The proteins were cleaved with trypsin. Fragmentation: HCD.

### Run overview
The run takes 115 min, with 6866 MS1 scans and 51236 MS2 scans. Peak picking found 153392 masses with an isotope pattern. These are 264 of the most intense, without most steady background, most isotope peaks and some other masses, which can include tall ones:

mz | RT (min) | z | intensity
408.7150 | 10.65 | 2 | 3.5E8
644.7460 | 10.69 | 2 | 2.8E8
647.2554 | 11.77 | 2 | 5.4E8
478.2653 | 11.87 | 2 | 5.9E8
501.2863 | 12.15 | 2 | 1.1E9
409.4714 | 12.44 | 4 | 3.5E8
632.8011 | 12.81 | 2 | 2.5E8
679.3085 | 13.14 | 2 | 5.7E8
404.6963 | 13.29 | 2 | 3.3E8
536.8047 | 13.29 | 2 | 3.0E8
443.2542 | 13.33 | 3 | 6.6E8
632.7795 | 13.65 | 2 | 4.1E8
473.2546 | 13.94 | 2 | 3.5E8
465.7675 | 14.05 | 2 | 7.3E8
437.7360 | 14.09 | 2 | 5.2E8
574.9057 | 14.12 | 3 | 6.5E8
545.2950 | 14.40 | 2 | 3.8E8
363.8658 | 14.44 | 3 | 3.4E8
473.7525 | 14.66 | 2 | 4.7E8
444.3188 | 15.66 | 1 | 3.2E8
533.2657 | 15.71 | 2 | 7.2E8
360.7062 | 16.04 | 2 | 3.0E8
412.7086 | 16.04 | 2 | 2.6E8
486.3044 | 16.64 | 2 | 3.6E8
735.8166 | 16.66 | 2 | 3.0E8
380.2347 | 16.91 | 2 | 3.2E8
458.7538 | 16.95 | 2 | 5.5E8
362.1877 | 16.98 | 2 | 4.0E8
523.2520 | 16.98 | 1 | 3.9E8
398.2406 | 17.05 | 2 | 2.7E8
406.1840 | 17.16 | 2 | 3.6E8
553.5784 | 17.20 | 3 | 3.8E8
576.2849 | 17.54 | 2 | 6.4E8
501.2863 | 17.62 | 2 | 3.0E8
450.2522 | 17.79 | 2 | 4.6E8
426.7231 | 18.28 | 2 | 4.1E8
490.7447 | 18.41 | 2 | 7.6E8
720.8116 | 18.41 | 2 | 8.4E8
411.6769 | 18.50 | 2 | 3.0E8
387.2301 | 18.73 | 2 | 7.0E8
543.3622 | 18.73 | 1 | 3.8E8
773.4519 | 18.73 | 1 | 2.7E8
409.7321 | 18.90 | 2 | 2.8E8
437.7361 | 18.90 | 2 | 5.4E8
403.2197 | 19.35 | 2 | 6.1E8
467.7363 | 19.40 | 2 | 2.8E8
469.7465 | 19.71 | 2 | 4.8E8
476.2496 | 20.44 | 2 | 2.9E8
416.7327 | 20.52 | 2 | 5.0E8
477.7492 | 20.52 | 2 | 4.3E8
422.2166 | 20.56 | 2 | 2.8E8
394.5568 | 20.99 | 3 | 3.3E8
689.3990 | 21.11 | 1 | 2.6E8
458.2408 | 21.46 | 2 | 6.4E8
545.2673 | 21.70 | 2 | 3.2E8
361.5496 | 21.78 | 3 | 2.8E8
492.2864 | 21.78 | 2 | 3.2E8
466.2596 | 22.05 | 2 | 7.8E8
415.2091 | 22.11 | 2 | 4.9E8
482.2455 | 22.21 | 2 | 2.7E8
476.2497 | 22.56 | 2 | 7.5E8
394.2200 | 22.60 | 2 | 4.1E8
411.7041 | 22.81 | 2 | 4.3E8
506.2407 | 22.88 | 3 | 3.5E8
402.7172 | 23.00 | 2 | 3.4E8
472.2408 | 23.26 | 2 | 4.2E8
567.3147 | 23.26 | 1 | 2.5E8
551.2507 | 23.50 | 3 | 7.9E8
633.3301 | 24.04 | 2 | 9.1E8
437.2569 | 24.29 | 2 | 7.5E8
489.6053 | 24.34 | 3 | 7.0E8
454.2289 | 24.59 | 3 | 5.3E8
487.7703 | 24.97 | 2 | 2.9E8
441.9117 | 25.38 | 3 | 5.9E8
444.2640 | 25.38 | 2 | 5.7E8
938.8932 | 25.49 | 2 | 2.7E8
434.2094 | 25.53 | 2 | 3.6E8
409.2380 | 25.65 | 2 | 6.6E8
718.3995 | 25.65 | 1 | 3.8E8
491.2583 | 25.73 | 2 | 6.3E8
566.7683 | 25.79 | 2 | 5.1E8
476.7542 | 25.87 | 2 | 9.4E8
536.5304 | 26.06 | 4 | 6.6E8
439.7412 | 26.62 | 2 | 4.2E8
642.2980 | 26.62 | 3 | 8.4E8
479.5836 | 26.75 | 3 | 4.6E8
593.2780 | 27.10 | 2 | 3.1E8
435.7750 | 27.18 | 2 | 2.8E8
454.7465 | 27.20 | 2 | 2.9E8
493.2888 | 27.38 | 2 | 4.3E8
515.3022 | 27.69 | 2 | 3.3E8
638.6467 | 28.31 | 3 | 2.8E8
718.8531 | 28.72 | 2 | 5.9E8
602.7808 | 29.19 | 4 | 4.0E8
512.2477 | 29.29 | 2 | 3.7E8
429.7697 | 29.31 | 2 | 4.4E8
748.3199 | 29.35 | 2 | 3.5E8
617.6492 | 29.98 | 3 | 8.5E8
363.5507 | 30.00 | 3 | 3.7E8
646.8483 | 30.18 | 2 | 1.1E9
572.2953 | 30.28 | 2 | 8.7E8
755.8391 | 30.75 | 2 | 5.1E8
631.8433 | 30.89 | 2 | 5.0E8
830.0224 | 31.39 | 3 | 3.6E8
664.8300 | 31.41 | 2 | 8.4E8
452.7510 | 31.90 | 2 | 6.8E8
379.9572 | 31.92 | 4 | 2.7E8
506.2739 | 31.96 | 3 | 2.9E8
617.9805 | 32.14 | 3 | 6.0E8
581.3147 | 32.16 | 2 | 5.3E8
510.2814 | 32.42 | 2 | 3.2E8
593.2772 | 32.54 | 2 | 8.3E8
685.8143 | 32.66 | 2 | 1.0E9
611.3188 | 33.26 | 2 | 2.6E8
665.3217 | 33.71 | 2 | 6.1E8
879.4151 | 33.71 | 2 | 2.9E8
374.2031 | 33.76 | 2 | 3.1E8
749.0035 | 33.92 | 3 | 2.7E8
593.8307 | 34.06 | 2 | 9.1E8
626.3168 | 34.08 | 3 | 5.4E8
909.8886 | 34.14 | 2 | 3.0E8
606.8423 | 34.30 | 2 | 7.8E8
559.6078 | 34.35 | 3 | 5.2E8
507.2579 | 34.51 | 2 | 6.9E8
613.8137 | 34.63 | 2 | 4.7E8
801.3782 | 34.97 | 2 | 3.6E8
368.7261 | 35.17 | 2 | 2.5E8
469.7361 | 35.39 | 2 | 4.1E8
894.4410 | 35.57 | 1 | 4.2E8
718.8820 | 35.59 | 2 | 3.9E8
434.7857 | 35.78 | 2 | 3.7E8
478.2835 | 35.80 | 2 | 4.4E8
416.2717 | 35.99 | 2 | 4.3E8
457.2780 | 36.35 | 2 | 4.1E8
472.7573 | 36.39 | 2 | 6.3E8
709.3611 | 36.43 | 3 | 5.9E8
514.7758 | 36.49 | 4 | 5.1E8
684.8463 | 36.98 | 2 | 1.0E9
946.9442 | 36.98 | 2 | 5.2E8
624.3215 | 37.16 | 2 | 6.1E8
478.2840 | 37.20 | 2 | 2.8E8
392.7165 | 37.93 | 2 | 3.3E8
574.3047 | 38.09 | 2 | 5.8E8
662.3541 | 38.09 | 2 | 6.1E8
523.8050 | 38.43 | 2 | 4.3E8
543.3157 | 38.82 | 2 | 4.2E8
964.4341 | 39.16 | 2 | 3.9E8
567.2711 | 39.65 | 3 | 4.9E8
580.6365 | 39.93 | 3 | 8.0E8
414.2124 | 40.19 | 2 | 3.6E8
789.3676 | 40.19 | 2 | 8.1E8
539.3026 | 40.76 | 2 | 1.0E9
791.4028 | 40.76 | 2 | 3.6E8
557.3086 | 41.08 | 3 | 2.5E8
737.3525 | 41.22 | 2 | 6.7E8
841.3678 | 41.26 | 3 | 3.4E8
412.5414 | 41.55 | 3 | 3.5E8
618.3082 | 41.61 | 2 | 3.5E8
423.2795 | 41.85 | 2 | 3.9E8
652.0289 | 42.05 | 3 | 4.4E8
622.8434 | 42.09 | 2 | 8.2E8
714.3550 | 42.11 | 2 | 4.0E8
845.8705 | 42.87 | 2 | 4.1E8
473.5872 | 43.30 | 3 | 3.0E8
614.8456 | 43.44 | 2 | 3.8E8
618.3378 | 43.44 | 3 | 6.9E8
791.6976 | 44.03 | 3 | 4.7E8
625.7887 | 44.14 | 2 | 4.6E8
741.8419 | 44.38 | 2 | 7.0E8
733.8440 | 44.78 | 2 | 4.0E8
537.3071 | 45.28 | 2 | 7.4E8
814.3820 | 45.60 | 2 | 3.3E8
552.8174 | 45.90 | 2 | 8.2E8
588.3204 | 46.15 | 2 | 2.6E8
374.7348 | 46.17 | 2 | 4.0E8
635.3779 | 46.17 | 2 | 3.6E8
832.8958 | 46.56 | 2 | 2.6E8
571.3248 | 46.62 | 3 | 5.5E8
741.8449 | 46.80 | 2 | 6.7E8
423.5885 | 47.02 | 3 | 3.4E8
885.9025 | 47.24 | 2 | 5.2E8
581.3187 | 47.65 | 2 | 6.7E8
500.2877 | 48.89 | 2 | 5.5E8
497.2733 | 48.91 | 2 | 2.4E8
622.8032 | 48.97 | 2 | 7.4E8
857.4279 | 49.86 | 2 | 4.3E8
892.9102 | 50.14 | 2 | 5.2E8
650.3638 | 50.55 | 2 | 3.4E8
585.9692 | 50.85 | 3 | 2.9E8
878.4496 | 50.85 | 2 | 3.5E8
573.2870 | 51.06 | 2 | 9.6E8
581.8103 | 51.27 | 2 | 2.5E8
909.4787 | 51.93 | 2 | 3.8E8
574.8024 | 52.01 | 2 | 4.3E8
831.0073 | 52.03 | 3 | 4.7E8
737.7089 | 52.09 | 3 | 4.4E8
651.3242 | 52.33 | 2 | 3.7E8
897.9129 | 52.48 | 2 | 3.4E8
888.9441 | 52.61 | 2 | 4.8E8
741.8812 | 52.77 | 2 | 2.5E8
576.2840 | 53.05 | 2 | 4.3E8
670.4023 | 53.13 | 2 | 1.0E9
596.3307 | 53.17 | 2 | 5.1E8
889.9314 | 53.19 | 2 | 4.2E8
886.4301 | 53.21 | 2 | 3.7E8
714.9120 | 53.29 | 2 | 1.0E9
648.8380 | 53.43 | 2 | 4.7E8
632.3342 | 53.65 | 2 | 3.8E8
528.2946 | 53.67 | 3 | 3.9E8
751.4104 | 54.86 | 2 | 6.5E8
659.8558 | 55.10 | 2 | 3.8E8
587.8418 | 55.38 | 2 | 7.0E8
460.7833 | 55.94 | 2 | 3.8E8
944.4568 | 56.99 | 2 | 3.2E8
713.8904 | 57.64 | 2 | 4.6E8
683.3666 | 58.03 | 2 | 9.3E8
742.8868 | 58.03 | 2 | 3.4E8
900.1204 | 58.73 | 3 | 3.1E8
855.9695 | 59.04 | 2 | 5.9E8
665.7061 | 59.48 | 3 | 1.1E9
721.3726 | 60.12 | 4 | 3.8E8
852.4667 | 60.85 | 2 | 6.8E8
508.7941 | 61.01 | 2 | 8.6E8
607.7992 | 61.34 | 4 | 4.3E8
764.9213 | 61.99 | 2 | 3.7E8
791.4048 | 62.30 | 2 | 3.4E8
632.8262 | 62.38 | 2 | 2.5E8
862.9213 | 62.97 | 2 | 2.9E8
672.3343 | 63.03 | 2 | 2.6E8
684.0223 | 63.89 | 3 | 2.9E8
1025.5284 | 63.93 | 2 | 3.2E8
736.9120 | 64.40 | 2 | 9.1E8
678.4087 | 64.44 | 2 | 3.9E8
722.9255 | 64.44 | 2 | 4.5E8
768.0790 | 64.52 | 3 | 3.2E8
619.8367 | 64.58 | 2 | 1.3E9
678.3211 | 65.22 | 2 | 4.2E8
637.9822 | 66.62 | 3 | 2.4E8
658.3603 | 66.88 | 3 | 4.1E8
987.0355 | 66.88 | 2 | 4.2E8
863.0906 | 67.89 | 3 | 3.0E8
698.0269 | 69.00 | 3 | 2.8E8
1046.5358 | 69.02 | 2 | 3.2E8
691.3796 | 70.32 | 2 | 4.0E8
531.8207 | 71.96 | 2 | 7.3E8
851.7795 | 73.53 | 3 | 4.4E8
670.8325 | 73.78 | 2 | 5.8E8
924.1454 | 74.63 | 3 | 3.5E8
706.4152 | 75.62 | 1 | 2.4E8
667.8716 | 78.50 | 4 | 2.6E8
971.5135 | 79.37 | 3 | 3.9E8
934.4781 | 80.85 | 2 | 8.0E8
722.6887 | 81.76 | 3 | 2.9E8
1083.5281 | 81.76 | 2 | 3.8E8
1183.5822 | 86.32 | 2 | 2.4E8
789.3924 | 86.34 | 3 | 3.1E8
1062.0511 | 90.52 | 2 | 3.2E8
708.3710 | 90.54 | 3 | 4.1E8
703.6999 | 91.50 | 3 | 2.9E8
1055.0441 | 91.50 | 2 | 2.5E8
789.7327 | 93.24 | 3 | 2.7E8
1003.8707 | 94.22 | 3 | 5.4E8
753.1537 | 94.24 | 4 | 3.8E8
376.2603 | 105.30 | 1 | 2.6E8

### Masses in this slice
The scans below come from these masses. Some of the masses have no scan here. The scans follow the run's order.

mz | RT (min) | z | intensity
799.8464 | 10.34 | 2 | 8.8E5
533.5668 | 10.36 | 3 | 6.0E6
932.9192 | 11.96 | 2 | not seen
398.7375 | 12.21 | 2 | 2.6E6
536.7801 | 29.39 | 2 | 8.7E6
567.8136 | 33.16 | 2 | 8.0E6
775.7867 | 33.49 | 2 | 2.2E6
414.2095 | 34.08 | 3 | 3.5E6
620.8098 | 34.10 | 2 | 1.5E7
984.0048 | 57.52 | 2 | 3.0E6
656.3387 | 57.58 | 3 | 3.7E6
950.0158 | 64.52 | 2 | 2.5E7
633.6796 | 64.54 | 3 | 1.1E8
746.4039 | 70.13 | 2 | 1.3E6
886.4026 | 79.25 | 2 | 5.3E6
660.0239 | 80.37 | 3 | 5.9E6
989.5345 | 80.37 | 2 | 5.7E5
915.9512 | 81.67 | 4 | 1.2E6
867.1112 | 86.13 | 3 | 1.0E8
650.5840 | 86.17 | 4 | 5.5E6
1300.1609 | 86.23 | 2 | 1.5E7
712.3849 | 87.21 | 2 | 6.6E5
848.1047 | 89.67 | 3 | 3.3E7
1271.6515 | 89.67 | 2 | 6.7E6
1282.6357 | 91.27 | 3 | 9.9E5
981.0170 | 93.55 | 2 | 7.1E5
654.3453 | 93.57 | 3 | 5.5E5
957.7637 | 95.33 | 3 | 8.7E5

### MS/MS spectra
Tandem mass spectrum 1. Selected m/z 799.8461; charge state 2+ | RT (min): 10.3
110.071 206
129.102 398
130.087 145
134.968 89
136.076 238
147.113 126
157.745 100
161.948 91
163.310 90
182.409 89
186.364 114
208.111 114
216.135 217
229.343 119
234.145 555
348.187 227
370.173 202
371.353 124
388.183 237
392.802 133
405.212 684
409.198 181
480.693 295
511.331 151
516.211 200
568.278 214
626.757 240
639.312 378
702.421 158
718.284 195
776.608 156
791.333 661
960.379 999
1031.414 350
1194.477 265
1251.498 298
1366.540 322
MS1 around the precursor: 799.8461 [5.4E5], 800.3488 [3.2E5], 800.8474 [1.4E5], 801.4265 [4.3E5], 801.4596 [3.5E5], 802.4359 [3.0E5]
Fragment matches:
m/z 147.113: y1 +K
m/z 234.145: y2 +S
m/z 348.187: y3 +N
m/z 405.212: y4 +G
m/z 568.278: y5 +Y
m/z 639.312: y6 +A
m/z 409.198: b3 +HRD
m/z 960.379: b8
m/z 480.693: b8^2
m/z 1031.414: b9 +A
m/z 516.211: b9^2
m/z 1194.477: b10 +Y
m/z 1251.498: b11 +G
m/z 129.102: y1-H2O
m/z 130.087: y1-NH3
m/z 216.135: y2-H2O
m/z 388.183: y4-NH3
m/z 718.284: b13-NH3^2
m/z 791.333: precursor-NH3^2
m/z 110.071: immonium H
m/z 136.076: immonium Y
Sequences that fit:
#1 HRDGESYDAYGNSK | high

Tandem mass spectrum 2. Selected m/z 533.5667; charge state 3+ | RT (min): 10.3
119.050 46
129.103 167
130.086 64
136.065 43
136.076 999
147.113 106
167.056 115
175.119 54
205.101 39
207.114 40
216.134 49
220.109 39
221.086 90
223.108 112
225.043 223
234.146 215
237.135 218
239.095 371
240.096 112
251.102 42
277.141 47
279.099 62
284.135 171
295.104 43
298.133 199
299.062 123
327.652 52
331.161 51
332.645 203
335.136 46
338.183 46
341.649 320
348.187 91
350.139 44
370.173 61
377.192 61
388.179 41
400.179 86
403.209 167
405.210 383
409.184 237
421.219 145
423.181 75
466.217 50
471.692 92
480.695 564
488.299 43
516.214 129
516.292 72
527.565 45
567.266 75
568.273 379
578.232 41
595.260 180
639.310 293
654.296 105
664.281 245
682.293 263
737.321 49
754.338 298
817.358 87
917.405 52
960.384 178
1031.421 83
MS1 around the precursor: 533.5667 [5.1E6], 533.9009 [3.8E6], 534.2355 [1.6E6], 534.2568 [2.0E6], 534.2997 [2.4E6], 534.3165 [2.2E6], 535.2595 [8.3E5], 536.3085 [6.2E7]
Same neutral mass as scan 1, at another charge and at about the same time. The peaks in common include that scan's b9, b9^2, y1, y2, y3, y4, y5 and y6.
Fragment matches:
m/z 147.113: y1 +K
m/z 234.146: y2 +S
m/z 348.187: y3 +N
m/z 405.210: y4 +G
m/z 568.273: y5 +Y
m/z 639.310: y6 +A
m/z 754.338: y7 +D
m/z 917.405: y8 +Y
m/z 205.101: b3^2 +HRD
m/z 466.217: b4 +G
m/z 595.260: b5 +E
m/z 298.133: b5^2
m/z 682.293: b6 +S
m/z 341.649: b6^2
m/z 423.181: b7^2 +Y
m/z 960.384: b8 +D
m/z 480.695: b8^2
m/z 1031.421: b9 +A
m/z 516.214: b9^2
m/z 129.103: y1-H2O
m/z 130.086: y1-NH3
m/z 216.134: y2-H2O
m/z 331.161: y3-NH3
m/z 388.179: y4-NH3
m/z 277.141: b2-NH3
m/z 578.232: b5-NH3
m/z 664.281: b6-H2O
m/z 332.645: b6-H2O^2
m/z 471.692: b8-H2O^2
m/z 567.266: a5
m/z 654.296: a6
m/z 527.565: precursor-H2O^3
m/z 223.108: internal-SY-CO
m/z 251.102: internal-SY
m/z 279.099: internal-YD
m/z 335.136: internal-YGN
m/z 136.076: immonium Y
Sequences that fit:
#1 HRDGESYDAYGNSK | high

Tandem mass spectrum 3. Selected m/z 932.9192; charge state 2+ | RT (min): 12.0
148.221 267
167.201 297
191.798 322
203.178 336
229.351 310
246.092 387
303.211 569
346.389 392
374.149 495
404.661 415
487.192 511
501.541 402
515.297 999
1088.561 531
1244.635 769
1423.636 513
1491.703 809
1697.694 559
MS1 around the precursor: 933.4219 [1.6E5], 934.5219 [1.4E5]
Fragment matches:
m/z 303.211: y2 +RK
m/z 515.297: y4 +PD
m/z 1088.561: y9
m/z 1244.635: y11 +GV
m/z 1491.703: y13 +SC[Carbamidomethyl]
m/z 246.092: b2 +NM
m/z 374.149: b3 +Q
Sequences that fit:
#1 NMQSC[Carbamidomethyl]GVESTQQPDRK | fairly high

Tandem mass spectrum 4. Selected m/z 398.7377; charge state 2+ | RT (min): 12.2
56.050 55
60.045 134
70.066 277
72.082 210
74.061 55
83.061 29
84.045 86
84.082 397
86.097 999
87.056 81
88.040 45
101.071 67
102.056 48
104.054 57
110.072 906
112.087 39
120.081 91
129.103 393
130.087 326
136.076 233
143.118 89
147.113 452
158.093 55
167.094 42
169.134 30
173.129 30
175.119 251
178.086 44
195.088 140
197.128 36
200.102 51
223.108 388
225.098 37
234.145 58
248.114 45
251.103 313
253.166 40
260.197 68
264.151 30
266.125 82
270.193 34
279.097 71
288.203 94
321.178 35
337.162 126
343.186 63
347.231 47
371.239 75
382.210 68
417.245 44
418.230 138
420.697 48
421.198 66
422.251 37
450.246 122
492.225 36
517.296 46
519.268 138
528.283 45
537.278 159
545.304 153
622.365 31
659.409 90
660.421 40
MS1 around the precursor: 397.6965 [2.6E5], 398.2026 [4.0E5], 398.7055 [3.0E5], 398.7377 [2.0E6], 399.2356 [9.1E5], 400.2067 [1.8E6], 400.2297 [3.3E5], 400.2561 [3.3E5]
Fragment matches:
m/z 147.113: y1 +K
m/z 260.197: y2 +L
m/z 347.231: y3 +S
m/z 659.409: y7
m/z 195.088: b2 +HG
m/z 266.125: b3 +A
m/z 337.162: b4 +A
m/z 450.246: b5 +L
m/z 537.278: b6 +S
m/z 129.103: y1-H2O
m/z 130.087: y1-NH3
m/z 248.114: b3-H2O
m/z 519.268: b6-H2O
m/z 167.094: a2
m/z 422.251: a5
m/z 200.102: internal-GAA
m/z 60.045: immonium S
m/z 84.082: immonium K-NH3
m/z 86.097: immonium L/I
m/z 110.072: immonium H
Sequences that fit:
#1 HGAALSLK | high

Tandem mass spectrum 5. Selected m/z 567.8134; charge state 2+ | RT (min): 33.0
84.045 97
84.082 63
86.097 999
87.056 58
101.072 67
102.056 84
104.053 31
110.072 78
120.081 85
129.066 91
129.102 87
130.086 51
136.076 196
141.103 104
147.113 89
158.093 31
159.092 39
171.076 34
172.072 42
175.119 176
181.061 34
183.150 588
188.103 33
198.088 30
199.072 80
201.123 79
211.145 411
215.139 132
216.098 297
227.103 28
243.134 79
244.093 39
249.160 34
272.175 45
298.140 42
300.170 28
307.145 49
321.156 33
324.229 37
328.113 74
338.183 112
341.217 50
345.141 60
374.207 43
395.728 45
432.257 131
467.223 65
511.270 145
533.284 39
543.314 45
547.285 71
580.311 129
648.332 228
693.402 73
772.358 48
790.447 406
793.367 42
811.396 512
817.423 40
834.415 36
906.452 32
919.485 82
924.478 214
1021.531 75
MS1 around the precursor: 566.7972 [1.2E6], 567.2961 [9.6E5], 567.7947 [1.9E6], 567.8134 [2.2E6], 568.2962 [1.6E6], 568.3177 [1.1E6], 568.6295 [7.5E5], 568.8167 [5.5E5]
Fragment matches:
m/z 175.119: y1 +R
m/z 432.257: y4 +SVA
m/z 547.285: y5 +D
m/z 648.332: y6 +T
m/z 811.396: y7 +Y
m/z 924.478: y8 +I
m/z 1021.531: y9 +P
m/z 511.270: y9^2
m/z 211.145: b2 +LP
m/z 324.229: b3 +I
m/z 158.093: y1-NH3
m/z 183.150: a2
m/z 374.207: internal-PIY
m/z 86.097: immonium L/I
m/z 136.076: immonium Y
Sequences that fit:
#1 LPIYTDSVAR | high
Further peaks fit a co-eluting peptide: TNEPILEYR, 2+, precursor 567.79. Ions: b2 216.098, y2 338.183, b3 345.141, y3 467.223, y4 580.311, y6 790.447, y7 919.485

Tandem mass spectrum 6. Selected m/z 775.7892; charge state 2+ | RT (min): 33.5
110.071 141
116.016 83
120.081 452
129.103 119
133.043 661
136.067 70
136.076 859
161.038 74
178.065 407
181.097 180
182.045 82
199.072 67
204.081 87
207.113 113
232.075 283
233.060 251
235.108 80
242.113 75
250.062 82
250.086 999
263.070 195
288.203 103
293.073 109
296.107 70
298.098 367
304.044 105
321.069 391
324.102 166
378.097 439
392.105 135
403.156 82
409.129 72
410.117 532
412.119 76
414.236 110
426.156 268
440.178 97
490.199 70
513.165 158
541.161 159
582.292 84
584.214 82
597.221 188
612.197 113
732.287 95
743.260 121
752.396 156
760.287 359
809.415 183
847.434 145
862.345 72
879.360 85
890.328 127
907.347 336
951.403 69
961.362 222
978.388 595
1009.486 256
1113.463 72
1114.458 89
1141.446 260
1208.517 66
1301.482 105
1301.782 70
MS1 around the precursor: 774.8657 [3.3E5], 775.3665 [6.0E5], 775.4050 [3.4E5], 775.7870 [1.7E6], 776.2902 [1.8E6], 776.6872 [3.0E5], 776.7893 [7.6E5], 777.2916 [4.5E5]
Fragment matches:
m/z 250.086: y2 +C[Carbamidomethyl]A
m/z 410.117: y3 +C[Carbamidomethyl]
m/z 298.098: b2 +C[Carbamidomethyl]H
m/z 426.156: b3 +Q
m/z 597.221: b5 +GN
m/z 760.287: b6 +Y
m/z 907.347: b7 +F
m/z 978.388: b8 +A
m/z 1141.446: b9 +Y
m/z 1301.482: b10 +C[Carbamidomethyl]
m/z 232.075: y2-H2O
m/z 392.105: y3-H2O
m/z 409.129: b3-NH3
m/z 743.260: b6-NH3
m/z 890.328: b7-NH3
m/z 961.362: b8-NH3
m/z 133.043: a1
m/z 732.287: a6
m/z 879.360: a7
m/z 1113.463: a9
m/z 207.113: internal-AY-CO
m/z 235.108: internal-AY
m/z 293.073: internal-C[Carbamidomethyl]C[Carbamidomethyl]-CO
m/z 296.107: internal-YC[Carbamidomethyl]-CO
m/z 321.069: internal-C[Carbamidomethyl]C[Carbamidomethyl]
m/z 324.102: internal-YC[Carbamidomethyl]
m/z 110.071: immonium H
m/z 120.081: immonium F
m/z 136.076: immonium Y
m/z 1114.458: a9+i
Sequences that fit:
#1 C[Carbamidomethyl]HQGNYFAYC[Carbamidomethyl]C[Carbamidomethyl]A | high

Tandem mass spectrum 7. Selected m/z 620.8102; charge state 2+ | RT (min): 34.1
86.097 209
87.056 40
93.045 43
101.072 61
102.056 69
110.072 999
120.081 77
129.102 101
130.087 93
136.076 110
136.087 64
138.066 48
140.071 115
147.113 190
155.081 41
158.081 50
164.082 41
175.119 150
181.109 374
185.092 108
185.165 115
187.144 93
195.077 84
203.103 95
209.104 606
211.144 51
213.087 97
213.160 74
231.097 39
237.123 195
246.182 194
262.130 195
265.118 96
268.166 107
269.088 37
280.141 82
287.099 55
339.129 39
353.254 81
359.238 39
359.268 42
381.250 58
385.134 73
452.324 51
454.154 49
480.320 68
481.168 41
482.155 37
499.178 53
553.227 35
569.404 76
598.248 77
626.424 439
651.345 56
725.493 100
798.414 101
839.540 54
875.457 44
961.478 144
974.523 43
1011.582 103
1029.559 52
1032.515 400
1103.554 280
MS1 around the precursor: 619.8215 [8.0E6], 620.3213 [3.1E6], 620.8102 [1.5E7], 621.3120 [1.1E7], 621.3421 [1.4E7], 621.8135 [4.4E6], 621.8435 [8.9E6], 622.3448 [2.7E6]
Fragment matches:
m/z 175.119: y1 +R
m/z 359.238: y3 +AI
m/z 651.345: y5 +YE
m/z 798.414: y6 +F
m/z 961.478: y7 +Y
m/z 1032.515: y8 +A
m/z 1103.554: y9 +A
m/z 209.104: b2 +HA
m/z 280.141: b3 +A
m/z 262.130: b3-H2O
m/z 181.109: a2
m/z 86.097: immonium L/I
m/z 102.056: immonium E
m/z 110.072: immonium H
m/z 120.081: immonium F
m/z 136.076: immonium Y
Sequences that fit:
#1 HAAYFYEAIR | high

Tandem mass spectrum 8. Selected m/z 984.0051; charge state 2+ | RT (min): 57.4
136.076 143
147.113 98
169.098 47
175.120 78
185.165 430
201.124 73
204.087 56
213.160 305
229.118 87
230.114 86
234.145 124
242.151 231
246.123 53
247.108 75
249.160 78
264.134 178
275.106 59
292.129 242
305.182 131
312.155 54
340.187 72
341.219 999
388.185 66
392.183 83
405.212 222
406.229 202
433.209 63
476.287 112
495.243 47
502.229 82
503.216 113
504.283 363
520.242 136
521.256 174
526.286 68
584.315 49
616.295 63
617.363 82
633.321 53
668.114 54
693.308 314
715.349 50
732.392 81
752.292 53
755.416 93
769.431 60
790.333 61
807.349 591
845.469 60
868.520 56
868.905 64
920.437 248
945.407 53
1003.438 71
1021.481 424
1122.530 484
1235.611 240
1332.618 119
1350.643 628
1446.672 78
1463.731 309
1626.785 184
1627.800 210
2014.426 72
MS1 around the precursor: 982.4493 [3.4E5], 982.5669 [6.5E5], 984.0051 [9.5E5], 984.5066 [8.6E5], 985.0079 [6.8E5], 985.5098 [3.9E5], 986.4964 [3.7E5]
Fragment matches:
m/z 147.113: y1 +K
m/z 234.145: y2 +S
m/z 305.182: y3 +A
m/z 406.229: y4 +T
m/z 521.256: y5 +D
m/z 693.308: y7 +GD
m/z 807.349: y8 +N
m/z 920.437: y9 +L
m/z 1021.481: y10 +T
m/z 1122.530: y11 +T
m/z 1235.611: y12 +L
m/z 1350.643: y13 +D
m/z 1463.731: y14 +I
m/z 1626.785: y15 +Y
m/z 213.160: b2 +VI
m/z 341.219: b3 +Q
m/z 504.283: b4 +Y
m/z 617.363: b5 +I
m/z 732.392: b6 +D
m/z 845.469: b7 +L
m/z 1332.618: y13-H2O
m/z 185.165: a2
m/z 476.287: a4
m/z 201.124: internal-ID-CO
m/z 229.118: internal-ID
m/z 242.151: internal-IQ
m/z 264.134: internal-QY-CO
m/z 292.129: internal-QY
m/z 392.183: internal-YID
m/z 405.212: internal-IQY
m/z 520.242: internal-QYID
m/z 136.076: immonium Y
m/z 1627.800: y15+i
Sequences that fit:
#1 VIQYIDLTTLNGDDTASK | high

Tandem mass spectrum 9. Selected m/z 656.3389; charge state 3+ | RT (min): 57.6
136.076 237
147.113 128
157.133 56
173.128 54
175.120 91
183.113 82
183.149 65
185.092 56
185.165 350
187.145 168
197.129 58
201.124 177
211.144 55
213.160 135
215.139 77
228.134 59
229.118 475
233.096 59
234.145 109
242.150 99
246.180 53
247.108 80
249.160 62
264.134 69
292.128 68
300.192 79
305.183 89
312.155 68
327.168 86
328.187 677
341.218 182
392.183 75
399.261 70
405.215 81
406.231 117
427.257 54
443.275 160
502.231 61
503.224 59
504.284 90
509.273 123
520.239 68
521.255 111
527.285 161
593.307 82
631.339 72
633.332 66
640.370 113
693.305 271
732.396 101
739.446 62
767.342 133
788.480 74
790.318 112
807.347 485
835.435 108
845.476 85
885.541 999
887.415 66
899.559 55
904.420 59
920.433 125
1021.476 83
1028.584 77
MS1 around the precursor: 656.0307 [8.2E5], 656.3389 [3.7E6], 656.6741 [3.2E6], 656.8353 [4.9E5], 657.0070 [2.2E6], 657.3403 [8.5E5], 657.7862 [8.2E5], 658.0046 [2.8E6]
The same neutral mass as scan 8, in a different charge state and at about the same time. Shared peaks include that scan's y2, y3, y4, y5, y7, y8, y9 and y10.
Fragment matches:
m/z 147.113: y1 +K
m/z 234.145: y2 +S
m/z 305.183: y3 +A
m/z 406.231: y4 +T
m/z 521.255: y5 +D
m/z 693.305: y7 +GD
m/z 807.347: y8 +N
m/z 920.433: y9 +L
m/z 1021.476: y10 +T
m/z 213.160: b2 +VI
m/z 341.218: b3 +Q
m/z 504.284: b4 +Y
m/z 732.396: b6 +ID
m/z 845.476: b7 +L
m/z 790.318: y8-NH3
m/z 185.165: a2
m/z 392.183: internal-YID
m/z 405.215: internal-IQY
m/z 520.239: internal-QYID
m/z 136.076: immonium Y
Sequences that fit:
#1 VIQYIDLTTLNGDDTASK | high

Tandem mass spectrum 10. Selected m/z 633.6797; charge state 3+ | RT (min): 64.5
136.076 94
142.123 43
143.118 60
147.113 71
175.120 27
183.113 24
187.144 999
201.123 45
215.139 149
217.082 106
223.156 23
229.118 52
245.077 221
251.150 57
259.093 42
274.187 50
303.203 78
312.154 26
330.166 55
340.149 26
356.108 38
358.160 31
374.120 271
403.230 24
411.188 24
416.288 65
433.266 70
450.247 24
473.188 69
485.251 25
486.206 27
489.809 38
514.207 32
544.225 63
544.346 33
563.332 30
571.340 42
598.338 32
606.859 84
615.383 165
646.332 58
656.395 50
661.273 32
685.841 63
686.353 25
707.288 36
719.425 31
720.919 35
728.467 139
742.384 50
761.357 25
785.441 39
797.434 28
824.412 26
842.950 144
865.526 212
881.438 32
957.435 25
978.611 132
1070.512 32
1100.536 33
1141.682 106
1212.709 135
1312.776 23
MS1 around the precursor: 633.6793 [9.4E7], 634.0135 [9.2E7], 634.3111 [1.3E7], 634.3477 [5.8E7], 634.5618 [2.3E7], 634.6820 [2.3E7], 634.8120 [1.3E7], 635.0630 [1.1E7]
Fragment matches:
m/z 147.113: y1 +K
m/z 303.203: y3 +GV
m/z 416.288: y4 +L
m/z 544.346: y5 +Q
m/z 615.383: y6 +A
m/z 728.467: y7 +L
m/z 865.526: y8 +H
m/z 433.266: y8^2
m/z 978.611: y9 +L
m/z 489.809: y9^2
m/z 1141.682: y10 +Y
m/z 571.340: y10^2
m/z 1212.709: y11 +A
m/z 606.859: y11^2
m/z 656.395: y12^2 +V
m/z 720.919: y13^2 +E
m/z 785.441: y14^2 +E
m/z 842.950: y15^2 +D
m/z 215.139: b2 +TL
m/z 330.166: b3 +D
m/z 312.154: b3-H2O
m/z 187.144: a2
m/z 201.123: internal-LD-CO
m/z 217.082: internal-DE-CO
m/z 223.156: internal-LH-CO
m/z 229.118: internal-LD
m/z 245.077: internal-DE
m/z 251.150: internal-LH
m/z 259.093: internal-EE
m/z 340.149: internal-LDE-H2O
m/z 356.108: internal-DEE-H2O
m/z 358.160: internal-LDE
m/z 374.120: internal-DEE
m/z 450.247: internal-HLAQ
m/z 473.188: internal-DEEV
m/z 485.251: internal-AYLH
m/z 136.076: immonium Y
Sequences that fit:
#1 TLDEEVAYLHLAQLGVK | high

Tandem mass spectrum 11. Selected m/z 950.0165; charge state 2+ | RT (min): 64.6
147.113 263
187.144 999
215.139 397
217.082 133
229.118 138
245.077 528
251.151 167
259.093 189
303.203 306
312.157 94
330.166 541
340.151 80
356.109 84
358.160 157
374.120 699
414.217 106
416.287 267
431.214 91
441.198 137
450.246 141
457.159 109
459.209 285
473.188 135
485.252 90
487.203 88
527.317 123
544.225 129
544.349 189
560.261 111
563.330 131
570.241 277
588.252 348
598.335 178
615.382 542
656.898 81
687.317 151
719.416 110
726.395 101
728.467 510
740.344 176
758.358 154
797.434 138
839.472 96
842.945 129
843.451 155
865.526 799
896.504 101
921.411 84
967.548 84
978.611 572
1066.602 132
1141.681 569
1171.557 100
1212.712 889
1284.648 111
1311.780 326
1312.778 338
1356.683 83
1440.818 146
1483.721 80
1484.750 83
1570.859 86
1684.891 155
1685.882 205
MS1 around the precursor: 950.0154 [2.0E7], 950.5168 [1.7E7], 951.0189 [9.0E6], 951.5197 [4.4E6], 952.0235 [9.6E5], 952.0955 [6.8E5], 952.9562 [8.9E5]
The same neutral mass as scan 10, at another charge and at about the same time. Recurring here: that scan's y5, y6, y7, y8, y9, y10, y11 and y15^2.
Fragment matches:
m/z 147.113: y1 +K
m/z 303.203: y3 +GV
m/z 416.287: y4 +L
m/z 544.349: y5 +Q
m/z 615.382: y6 +A
m/z 728.467: y7 +L
m/z 865.526: y8 +H
m/z 978.611: y9 +L
m/z 1141.681: y10 +Y
m/z 1212.712: y11 +A
m/z 1311.780: y12 +V
m/z 1440.818: y13 +E
m/z 1684.891: y15 +DE
m/z 842.945: y15^2
m/z 215.139: b2 +TL
m/z 330.166: b3 +D
m/z 459.209: b4 +E
m/z 588.252: b5 +E
m/z 687.317: b6 +V
m/z 758.358: b7 +A
m/z 1171.557: b10 +YLH
m/z 1284.648: b11 +L
m/z 527.317: y5-NH3
m/z 312.157: b3-H2O
m/z 441.198: b4-H2O
m/z 570.241: b5-H2O
m/z 740.344: b7-H2O
m/z 187.144: a2
m/z 431.214: a4
m/z 560.261: a5
m/z 217.082: internal-DE-CO
m/z 229.118: internal-LD
m/z 245.077: internal-DE
m/z 251.151: internal-LH
m/z 259.093: internal-EE
m/z 340.151: internal-LDE-H2O
m/z 356.109: internal-DEE-H2O
m/z 358.160: internal-LDE
m/z 374.120: internal-DEE
m/z 414.217: internal-YLH
m/z 450.246: internal-HLAQ
m/z 473.188: internal-DEEV
m/z 485.252: internal-AYLH
m/z 487.203: internal-LDEE
m/z 843.451: y15^2+i
m/z 1312.778: y12+i
m/z 1685.882: y15+i
Sequences that fit:
#1 TLDEEVAYLHLAQLGVK | high

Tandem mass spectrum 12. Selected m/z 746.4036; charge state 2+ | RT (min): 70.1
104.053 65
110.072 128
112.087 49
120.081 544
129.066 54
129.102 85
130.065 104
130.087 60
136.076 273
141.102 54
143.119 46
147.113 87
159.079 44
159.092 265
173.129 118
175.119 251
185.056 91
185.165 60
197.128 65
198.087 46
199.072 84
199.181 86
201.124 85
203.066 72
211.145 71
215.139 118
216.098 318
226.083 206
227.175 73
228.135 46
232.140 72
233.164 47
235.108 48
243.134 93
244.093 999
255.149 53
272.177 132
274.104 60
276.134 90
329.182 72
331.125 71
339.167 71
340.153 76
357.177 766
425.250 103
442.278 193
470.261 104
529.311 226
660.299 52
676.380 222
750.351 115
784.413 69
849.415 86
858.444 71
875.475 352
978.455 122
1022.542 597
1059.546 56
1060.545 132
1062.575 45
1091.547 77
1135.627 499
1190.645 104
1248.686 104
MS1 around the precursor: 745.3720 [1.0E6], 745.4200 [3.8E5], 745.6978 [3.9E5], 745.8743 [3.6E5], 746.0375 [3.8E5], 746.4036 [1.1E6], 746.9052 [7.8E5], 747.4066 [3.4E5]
Fragment matches:
m/z 175.119: y1 +R
m/z 232.140: y2 +G
m/z 442.278: y4 +PL
m/z 529.311: y5 +S
m/z 676.380: y6 +F
m/z 875.475: y8 +QA
m/z 1022.542: y9 +F
m/z 1135.627: y10 +L
m/z 244.093: b2 +NE
m/z 357.177: b3 +I
m/z 470.261: b4 +L
m/z 425.250: y4-NH3
m/z 858.444: y8-NH3
m/z 226.083: b2-H2O
m/z 339.167: b3-H2O
m/z 340.153: b3-NH3
m/z 216.098: a2
m/z 329.182: a3
m/z 199.181: internal-IL-CO
m/z 211.145: internal-PL
m/z 215.139: internal-EI-CO
m/z 227.175: internal-IL
m/z 235.108: internal-FS
m/z 243.134: internal-EI
m/z 276.134: internal-FQ
m/z 112.087: immonium R-NH3
m/z 120.081: immonium F
Sequences that fit:
#1 NEILFQAFSPLGR | high

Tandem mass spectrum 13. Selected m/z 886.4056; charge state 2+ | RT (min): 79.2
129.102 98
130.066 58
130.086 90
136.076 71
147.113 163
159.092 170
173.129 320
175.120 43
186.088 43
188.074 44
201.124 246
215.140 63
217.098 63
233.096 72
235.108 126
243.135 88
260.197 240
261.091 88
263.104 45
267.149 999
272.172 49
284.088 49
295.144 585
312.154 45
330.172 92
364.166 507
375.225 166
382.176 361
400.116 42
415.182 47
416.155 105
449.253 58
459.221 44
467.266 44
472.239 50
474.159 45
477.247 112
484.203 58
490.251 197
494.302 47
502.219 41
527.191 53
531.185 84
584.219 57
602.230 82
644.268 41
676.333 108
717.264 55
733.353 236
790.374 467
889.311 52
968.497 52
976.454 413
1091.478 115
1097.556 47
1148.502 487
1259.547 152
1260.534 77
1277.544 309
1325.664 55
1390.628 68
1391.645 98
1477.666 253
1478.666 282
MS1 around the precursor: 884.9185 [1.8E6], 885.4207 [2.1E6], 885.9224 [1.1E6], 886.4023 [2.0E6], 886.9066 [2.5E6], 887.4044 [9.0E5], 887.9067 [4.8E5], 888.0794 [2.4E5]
Fragment matches:
m/z 147.113: y1 +K
m/z 260.197: y2 +L
m/z 375.225: y3 +D
m/z 490.251: y4 +D
m/z 676.333: y5 +W
m/z 733.353: y6 +G
m/z 790.374: y7 +G
m/z 976.454: y8 +W
m/z 1091.478: y9 +D
m/z 1148.502: y10 +G
m/z 1277.544: y11 +E
m/z 1390.628: y12 +L
m/z 1477.666: y13 +S
m/z 295.144: b2 +FF
m/z 382.176: b3 +S
m/z 129.102: y1-H2O
m/z 130.086: y1-NH3
m/z 472.239: y4-H2O
m/z 364.166: b3-H2O
m/z 477.247: b4-H2O
m/z 267.149: a2
m/z 173.129: internal-SL-CO
m/z 201.124: internal-SL
m/z 215.140: internal-LE-CO
m/z 217.098: internal-FS-H2O
m/z 235.108: internal-FS
m/z 243.135: internal-LE
m/z 415.182: internal-LEGD
m/z 416.155: internal-GDWG
m/z 474.159: internal-GWDD
m/z 159.092: immonium W
m/z 1478.666: y13+i
Sequences that fit:
#1 FFSLEGDWGGWDDLK | high

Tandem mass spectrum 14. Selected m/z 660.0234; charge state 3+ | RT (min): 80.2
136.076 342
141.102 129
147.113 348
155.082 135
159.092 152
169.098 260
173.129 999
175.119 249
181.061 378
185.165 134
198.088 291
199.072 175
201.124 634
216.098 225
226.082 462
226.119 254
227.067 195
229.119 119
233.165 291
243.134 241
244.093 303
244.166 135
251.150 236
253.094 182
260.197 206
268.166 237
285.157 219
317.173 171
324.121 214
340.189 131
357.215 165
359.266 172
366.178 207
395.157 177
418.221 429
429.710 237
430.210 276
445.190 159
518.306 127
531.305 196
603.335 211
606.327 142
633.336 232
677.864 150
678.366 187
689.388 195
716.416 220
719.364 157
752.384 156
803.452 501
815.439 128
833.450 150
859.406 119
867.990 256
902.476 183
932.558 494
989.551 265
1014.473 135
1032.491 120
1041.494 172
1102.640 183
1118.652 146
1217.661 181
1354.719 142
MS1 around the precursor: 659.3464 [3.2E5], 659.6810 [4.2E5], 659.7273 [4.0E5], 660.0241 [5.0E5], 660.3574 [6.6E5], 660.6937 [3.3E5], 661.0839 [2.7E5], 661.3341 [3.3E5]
Fragment matches:
m/z 147.113: y1 +K
m/z 260.197: y2 +L
m/z 359.266: y3 +V
m/z 603.335: y5 +ED
m/z 716.416: y6 +L
m/z 803.452: y7 +S
m/z 989.551: y9 +SV
m/z 1102.640: y10 +L
m/z 1217.661: y11 +D
m/z 1354.719: y12 +H
m/z 677.864: y12^2
m/z 867.990: y16^2
m/z 244.093: b2 +QD
m/z 226.082: b2-H2O
m/z 227.067: b2-NH3
m/z 324.121: b3-NH3
m/z 395.157: b4-NH3
m/z 606.327: b6-H2O
m/z 429.710: b8-H2O^2
m/z 216.098: a2
m/z 268.166: internal-PAV
m/z 366.178: internal-LHD
m/z 445.190: internal-SLED
m/z 518.306: internal-PAVLH
m/z 633.336: internal-PAVLHD
m/z 678.366: y12^2+i
Sequences that fit:
#1 QDPAVLHDLSVSLEDVLK | high

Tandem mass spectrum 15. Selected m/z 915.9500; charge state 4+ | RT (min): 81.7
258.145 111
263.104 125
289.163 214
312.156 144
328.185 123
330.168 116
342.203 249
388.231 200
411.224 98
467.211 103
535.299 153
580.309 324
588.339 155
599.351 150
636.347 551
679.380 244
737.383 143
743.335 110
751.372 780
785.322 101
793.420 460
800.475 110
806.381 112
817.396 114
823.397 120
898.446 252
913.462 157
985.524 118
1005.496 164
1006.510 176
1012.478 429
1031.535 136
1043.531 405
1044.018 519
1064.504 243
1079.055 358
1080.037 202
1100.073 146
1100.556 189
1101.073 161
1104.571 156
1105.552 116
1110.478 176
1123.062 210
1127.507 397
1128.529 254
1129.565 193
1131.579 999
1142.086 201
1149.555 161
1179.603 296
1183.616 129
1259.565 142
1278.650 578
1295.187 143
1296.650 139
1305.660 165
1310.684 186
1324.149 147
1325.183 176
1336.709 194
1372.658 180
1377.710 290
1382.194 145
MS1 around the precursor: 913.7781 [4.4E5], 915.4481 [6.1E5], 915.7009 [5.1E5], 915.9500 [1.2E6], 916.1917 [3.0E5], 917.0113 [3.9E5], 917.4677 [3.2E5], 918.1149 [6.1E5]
Fragment matches:
m/z 289.163: y2 +NR
m/z 388.231: y3 +V
m/z 535.299: y4 +F
m/z 636.347: y5 +T
m/z 751.372: y6 +D
m/z 898.446: y7 +F
m/z 1012.478: y8 +N
m/z 1127.507: y9 +D
m/z 330.168: b3 +DTL
m/z 580.309: b5 +IH
m/z 679.380: b6 +V
m/z 793.420: b7 +N
m/z 1005.496: b9 +PD
m/z 1104.571: b10 +V
m/z 1043.531: b18^2
m/z 1100.073: b19^2 +I
m/z 1324.149: b23^2
m/z 1110.478: y9-NH3
m/z 312.156: b3-H2O
m/z 1142.086: b20-NH3^2
m/z 1372.658: b24-NH3^2
m/z 263.104: internal-FD
m/z 342.203: internal-IEV
Sequences that fit:
#1 DTLIHVNPDVQIEVHNFNITTMDNFDTFVNR with an M+2 precursor | medium
#2 DTLIHVNPDVQIEVHN[Deamidated]FNITTMDNFDTFVNR with an M+1 precursor | very low

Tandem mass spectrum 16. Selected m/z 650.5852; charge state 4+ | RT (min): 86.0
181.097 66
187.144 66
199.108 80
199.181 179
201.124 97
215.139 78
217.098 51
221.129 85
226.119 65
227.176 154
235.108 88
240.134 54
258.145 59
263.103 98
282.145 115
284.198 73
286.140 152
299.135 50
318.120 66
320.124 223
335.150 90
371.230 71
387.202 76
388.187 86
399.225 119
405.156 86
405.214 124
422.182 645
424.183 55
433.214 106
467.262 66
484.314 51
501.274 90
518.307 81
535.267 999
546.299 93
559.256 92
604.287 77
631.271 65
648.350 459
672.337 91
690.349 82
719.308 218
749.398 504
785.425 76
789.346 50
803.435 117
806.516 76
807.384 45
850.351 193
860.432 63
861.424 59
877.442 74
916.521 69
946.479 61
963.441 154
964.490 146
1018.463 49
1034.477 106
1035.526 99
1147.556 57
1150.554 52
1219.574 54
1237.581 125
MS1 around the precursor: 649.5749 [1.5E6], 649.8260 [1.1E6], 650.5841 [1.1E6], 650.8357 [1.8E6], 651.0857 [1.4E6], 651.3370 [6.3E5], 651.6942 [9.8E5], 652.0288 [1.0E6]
Fragment matches:
m/z 335.150: y2 +C[Carbamidomethyl]R
m/z 422.182: y3 +S
m/z 535.267: y4 +I
m/z 648.350: y5 +L
m/z 749.398: y6 +T
m/z 964.490: y8 +SQ
m/z 1035.526: y9 +A
m/z 1150.554: y10 +D
m/z 1237.581: y11 +S
m/z 263.103: b2 +FD
m/z 320.124: b3 +G
m/z 433.214: b4 +L
m/z 546.299: b5 +L
m/z 803.435: b8 +LSG
m/z 916.521: b9 +L
m/z 318.120: y2-NH3
m/z 405.156: y3-NH3
m/z 860.432: y7-NH3
m/z 946.479: y8-H2O
m/z 1219.574: y11-H2O
m/z 785.425: b8-H2O
m/z 235.108: a2
m/z 405.214: a4
m/z 181.097: internal-PT-H2O
m/z 187.144: internal-TL-CO
m/z 199.108: internal-PT
m/z 199.181: internal-LL-CO
m/z 201.124: internal-LS
m/z 215.139: internal-TL
m/z 227.176: internal-LL
m/z 240.134: internal-LSG-H2O
m/z 258.145: internal-LSG
m/z 284.198: internal-GLL
m/z 286.140: internal-DGL
m/z 371.230: internal-LLSG
m/z 399.225: internal-DGLL
Sequences that fit:
#1 FDGLLLSGLPTTFSDASQTLISC[Carbamidomethyl]R | high

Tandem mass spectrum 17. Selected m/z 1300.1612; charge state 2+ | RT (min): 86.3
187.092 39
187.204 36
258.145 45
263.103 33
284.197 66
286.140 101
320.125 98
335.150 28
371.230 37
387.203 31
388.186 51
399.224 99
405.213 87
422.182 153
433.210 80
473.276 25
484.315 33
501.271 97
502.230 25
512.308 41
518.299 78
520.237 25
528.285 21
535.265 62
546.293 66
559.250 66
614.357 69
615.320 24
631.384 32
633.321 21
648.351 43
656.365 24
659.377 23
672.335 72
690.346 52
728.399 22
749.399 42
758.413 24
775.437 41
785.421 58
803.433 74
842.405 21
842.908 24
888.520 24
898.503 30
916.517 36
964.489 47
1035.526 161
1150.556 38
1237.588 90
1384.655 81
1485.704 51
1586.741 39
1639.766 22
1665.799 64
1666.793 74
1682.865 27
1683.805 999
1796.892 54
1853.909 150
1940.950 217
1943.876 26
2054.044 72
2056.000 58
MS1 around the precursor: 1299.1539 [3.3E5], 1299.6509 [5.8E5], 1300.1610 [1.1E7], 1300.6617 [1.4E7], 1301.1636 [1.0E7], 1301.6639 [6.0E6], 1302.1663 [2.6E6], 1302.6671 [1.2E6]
The same neutral mass as scan 16, in a different charge state and at about the same time. Recurring here: scan 16's y3, y4, y5, y6, y8, y9, y10 and y11.
Fragment matches:
m/z 335.150: y2 +C[Carbamidomethyl]R
m/z 422.182: y3 +S
m/z 535.265: y4 +I
m/z 648.351: y5 +L
m/z 749.399: y6 +T
m/z 964.489: y8 +SQ
m/z 1035.526: y9 +A
m/z 1150.556: y10 +D
m/z 1237.588: y11 +S
m/z 1384.655: y12 +F
m/z 1485.704: y13 +T
m/z 1586.741: y14 +T
m/z 1683.805: y15 +P
m/z 842.405: y15^2
m/z 1796.892: y16 +L
m/z 1853.909: y17 +G
m/z 1940.950: y18 +S
m/z 2054.044: y19 +L
m/z 263.103: b2 +FD
m/z 320.125: b3 +G
m/z 433.210: b4 +L
m/z 546.293: b5 +L
m/z 659.377: b6 +L
m/z 803.433: b8 +SG
m/z 916.517: b9 +L
m/z 1665.799: y15-H2O
m/z 528.285: b5-H2O
m/z 728.399: b7-H2O
m/z 785.421: b8-H2O
m/z 898.503: b9-H2O
m/z 405.213: a4
m/z 518.299: a5
m/z 631.384: a6
m/z 775.437: a8
m/z 888.520: a9
m/z 258.145: internal-LSG
m/z 284.197: internal-GLL
m/z 286.140: internal-DGL
m/z 371.230: internal-LLSG
m/z 388.186: internal-ASQT
m/z 399.224: internal-DGLL
m/z 842.908: y15^2+i
m/z 1666.793: y15-H2O+i
Sequences that fit:
#1 FDGLLLSGLPTTFSDASQTLISC[Carbamidomethyl]R | high

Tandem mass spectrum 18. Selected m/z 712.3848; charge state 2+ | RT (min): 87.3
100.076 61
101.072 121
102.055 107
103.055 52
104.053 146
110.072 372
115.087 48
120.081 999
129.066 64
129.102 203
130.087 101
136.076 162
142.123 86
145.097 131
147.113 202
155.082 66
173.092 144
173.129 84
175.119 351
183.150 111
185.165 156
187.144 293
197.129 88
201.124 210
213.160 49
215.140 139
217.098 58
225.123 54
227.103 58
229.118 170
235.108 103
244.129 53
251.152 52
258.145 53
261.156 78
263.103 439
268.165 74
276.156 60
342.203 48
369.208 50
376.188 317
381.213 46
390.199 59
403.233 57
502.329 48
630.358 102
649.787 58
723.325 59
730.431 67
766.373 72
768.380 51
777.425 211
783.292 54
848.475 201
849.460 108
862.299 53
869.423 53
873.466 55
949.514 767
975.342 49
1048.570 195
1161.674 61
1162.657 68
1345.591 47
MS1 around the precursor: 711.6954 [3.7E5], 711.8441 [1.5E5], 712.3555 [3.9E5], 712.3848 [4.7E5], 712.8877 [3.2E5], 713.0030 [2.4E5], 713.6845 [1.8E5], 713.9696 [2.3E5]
Fragment matches:
m/z 175.119: y1 +R
m/z 403.233: y3 +LD
m/z 630.358: y5 +NL
m/z 777.425: y6 +F
m/z 848.475: y7 +A
m/z 949.514: y8 +T
m/z 1048.570: y9 +V
m/z 1161.674: y10 +L
m/z 263.103: b2 +FD
m/z 376.188: b3 +L
m/z 235.108: a2
m/z 145.097: internal-TA-CO
m/z 155.082: internal-TA-H2O
m/z 173.092: internal-TA
m/z 173.129: internal-VT-CO
m/z 185.165: internal-LV-CO
m/z 201.124: internal-VT
m/z 213.160: internal-LV
m/z 229.118: internal-DL
m/z 342.203: internal-LLD
m/z 120.081: immonium F
Sequences that fit:
#1 FDLVTAFNLLDR | high

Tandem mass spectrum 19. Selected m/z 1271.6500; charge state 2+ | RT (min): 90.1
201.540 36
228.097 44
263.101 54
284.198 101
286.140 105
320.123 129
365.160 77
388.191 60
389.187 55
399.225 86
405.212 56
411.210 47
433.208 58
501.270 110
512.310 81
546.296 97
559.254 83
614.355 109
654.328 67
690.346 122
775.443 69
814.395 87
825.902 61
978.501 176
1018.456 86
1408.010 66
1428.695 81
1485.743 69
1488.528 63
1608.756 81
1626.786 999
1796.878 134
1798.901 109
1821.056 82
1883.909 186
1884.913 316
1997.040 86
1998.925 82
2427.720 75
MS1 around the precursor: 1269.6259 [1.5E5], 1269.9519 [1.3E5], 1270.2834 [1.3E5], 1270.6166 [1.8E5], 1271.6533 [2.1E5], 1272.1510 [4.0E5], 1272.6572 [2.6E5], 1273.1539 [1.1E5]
Relative to scan 17, this peptide measures about 57.02 Da lighter. The peaks in common include that scan's b2, b3, b4 and b5. Moved by the same mass: scan 17's y3 to 365.160, y9 to 978.501, y13 to 1428.695, y15 to 1626.786, y17 to 1796.878.
Fragment matches:
m/z 365.160: y3 +SCR
m/z 978.501: y9
m/z 1428.695: y13
m/z 1626.786: y15 +PT
m/z 1796.878: y17 +GL
m/z 1883.909: y18 +S
m/z 263.101: b2 +FD
m/z 320.123: b3 +G
m/z 433.208: b4 +L
m/z 546.296: b5 +L
m/z 1608.756: y15-H2O
m/z 405.212: a4
m/z 284.198: internal-GLL
m/z 286.140: internal-DGL
m/z 399.225: internal-DGLL
m/z 1884.913: y18+i
Sequences that fit:
#1 FDGLLLSGLPTTFSDASQTLISCR | fairly high

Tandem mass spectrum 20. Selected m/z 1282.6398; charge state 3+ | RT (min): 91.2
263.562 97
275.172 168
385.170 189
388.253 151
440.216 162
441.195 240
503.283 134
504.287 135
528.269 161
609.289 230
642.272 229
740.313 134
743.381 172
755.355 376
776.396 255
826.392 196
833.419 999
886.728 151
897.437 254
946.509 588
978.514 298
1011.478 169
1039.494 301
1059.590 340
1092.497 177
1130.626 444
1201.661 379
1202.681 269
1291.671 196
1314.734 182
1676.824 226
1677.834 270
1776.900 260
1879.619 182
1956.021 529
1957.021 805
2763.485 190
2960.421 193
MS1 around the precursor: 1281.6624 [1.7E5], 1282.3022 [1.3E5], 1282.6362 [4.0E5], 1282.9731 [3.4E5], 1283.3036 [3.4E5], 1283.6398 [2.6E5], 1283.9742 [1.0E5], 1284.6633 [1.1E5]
Fragment matches:
m/z 275.172: y2 +QK
m/z 388.253: y3 +I
m/z 503.283: y4 +D
m/z 776.396: y6 +C[Carbamidomethyl]L
m/z 833.419: y7 +G
m/z 946.509: y8 +L
m/z 1059.590: y9 +L
m/z 1130.626: y10 +A
m/z 1201.661: y11 +A
m/z 1314.734: y12 +L
m/z 1956.021: y18
m/z 978.514: y18^2
m/z 528.269: b5
m/z 1039.494: b10
m/z 740.313: b7-H2O
m/z 385.170: internal-PATD
m/z 609.289: internal-PIDDPA
m/z 642.272: internal-PATDQE
m/z 504.287: y4+i
m/z 1957.021: y18+i
Sequences that fit:
#1 TSEPIDDPAIAYSSSGGGALPATDQELAALLGC[Carbamidomethyl]LDIQK with an M+1 precursor | fairly high

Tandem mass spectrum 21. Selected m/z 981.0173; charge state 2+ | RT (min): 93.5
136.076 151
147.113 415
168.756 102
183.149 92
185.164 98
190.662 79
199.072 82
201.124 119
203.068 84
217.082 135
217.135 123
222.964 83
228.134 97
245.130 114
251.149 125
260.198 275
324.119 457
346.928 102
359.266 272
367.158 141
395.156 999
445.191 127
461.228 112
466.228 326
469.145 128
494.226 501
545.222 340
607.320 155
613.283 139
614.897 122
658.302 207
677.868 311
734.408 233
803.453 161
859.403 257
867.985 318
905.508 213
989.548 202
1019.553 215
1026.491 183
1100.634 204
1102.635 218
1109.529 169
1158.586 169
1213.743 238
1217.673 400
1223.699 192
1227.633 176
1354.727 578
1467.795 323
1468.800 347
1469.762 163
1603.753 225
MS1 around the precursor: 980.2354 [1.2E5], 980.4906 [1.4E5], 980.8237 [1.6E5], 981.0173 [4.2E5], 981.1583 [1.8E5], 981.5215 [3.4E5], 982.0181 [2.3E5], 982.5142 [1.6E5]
Relative to scan 14, this peptide measures about 17.03 Da lighter. The peaks in common include scan 14's y3, y7, y9, y10, y11, y12, y12^2 and y16^2.
Fragment matches:
m/z 147.113: y1 +K
m/z 260.198: y2 +L
m/z 359.266: y3 +V
m/z 803.453: y7
m/z 989.548: y9 +SV
m/z 1102.635: y10 +L
m/z 1217.673: y11 +D
m/z 1354.727: y12 +H
m/z 677.868: y12^2
m/z 1467.795: y13 +L
m/z 734.408: y13^2
m/z 867.985: y16^2 +PAV
m/z 324.119: b3 +[Gln->pyro-Glu]-QDP
m/z 395.156: b4 +A
m/z 494.226: b5 +V
m/z 607.320: b6 +L
m/z 859.403: b8 +HD
m/z 1158.586: b11 +LSV
m/z 199.072: a2
m/z 466.228: a5
m/z 201.124: internal-LS
m/z 251.149: internal-LH
m/z 445.191: internal-SLED
m/z 1468.800: y13+i
Sequences that fit:
#1 [Gln->pyro-Glu]-QDPAVLHDLSVSLEDVLK | high

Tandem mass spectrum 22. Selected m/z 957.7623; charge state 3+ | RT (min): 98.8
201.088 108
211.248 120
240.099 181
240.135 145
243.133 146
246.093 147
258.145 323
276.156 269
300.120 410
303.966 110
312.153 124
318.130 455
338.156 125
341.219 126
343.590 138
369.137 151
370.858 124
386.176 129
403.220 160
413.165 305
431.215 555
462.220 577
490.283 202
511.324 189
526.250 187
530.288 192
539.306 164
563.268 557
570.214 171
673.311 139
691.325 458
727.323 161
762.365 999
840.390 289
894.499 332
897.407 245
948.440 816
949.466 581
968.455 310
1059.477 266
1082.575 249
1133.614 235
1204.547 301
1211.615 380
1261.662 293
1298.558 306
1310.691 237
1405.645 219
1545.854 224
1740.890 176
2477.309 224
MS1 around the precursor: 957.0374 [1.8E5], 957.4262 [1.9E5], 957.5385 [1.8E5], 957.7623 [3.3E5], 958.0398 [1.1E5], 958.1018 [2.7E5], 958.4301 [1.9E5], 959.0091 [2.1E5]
Fragment matches: no assignments
Sequences that fit: not identified

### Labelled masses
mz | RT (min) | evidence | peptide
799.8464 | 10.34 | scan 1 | HRDGESYDAYGNSK
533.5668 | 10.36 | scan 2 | HRDGESYDAYGNSK
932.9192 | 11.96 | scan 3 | NMQSC[Carbamidomethyl]GVESTQQPDRK
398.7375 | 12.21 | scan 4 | HGAALSLK
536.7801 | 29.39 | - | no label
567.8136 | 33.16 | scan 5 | LPIYTDSVAR
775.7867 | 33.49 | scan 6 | C[Carbamidomethyl]HQGNYFAYC[Carbamidomethyl]C[Carbamidomethyl]A
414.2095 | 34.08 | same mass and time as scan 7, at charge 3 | HAAYFYEAIR
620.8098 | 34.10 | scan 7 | HAAYFYEAIR
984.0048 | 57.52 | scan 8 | VIQYIDLTTLNGDDTASK
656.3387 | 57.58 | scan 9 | VIQYIDLTTLNGDDTASK
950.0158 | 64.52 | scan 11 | TLDEEVAYLHLAQLGVK
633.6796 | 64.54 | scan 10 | TLDEEVAYLHLAQLGVK
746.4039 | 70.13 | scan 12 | NEILFQAFSPLGR
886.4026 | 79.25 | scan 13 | FFSLEGDWGGWDDLK
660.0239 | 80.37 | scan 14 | QDPAVLHDLSVSLEDVLK
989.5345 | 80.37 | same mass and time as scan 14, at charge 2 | QDPAVLHDLSVSLEDVLK
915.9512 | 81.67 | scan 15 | DTLIHVNPDVQIEVHNFNITTMDNFDTFVNR with an M+2 precursor (uncertain)
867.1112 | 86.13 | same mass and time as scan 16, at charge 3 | FDGLLLSGLPTTFSDASQTLISC[Carbamidomethyl]R
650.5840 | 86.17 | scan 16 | FDGLLLSGLPTTFSDASQTLISC[Carbamidomethyl]R
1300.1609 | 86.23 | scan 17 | FDGLLLSGLPTTFSDASQTLISC[Carbamidomethyl]R
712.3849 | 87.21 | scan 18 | FDLVTAFNLLDR
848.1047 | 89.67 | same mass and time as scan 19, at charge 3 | FDGLLLSGLPTTFSDASQTLISCR
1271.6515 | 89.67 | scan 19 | FDGLLLSGLPTTFSDASQTLISCR
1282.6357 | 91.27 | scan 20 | TSEPIDDPAIAYSSSGGGALPATDQELAALLGC[Carbamidomethyl]LDIQK with an M+1 precursor
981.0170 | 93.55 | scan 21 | [Gln->pyro-Glu]-QDPAVLHDLSVSLEDVLK
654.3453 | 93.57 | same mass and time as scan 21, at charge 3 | [Gln->pyro-Glu]-QDPAVLHDLSVSLEDVLK
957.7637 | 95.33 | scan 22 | no label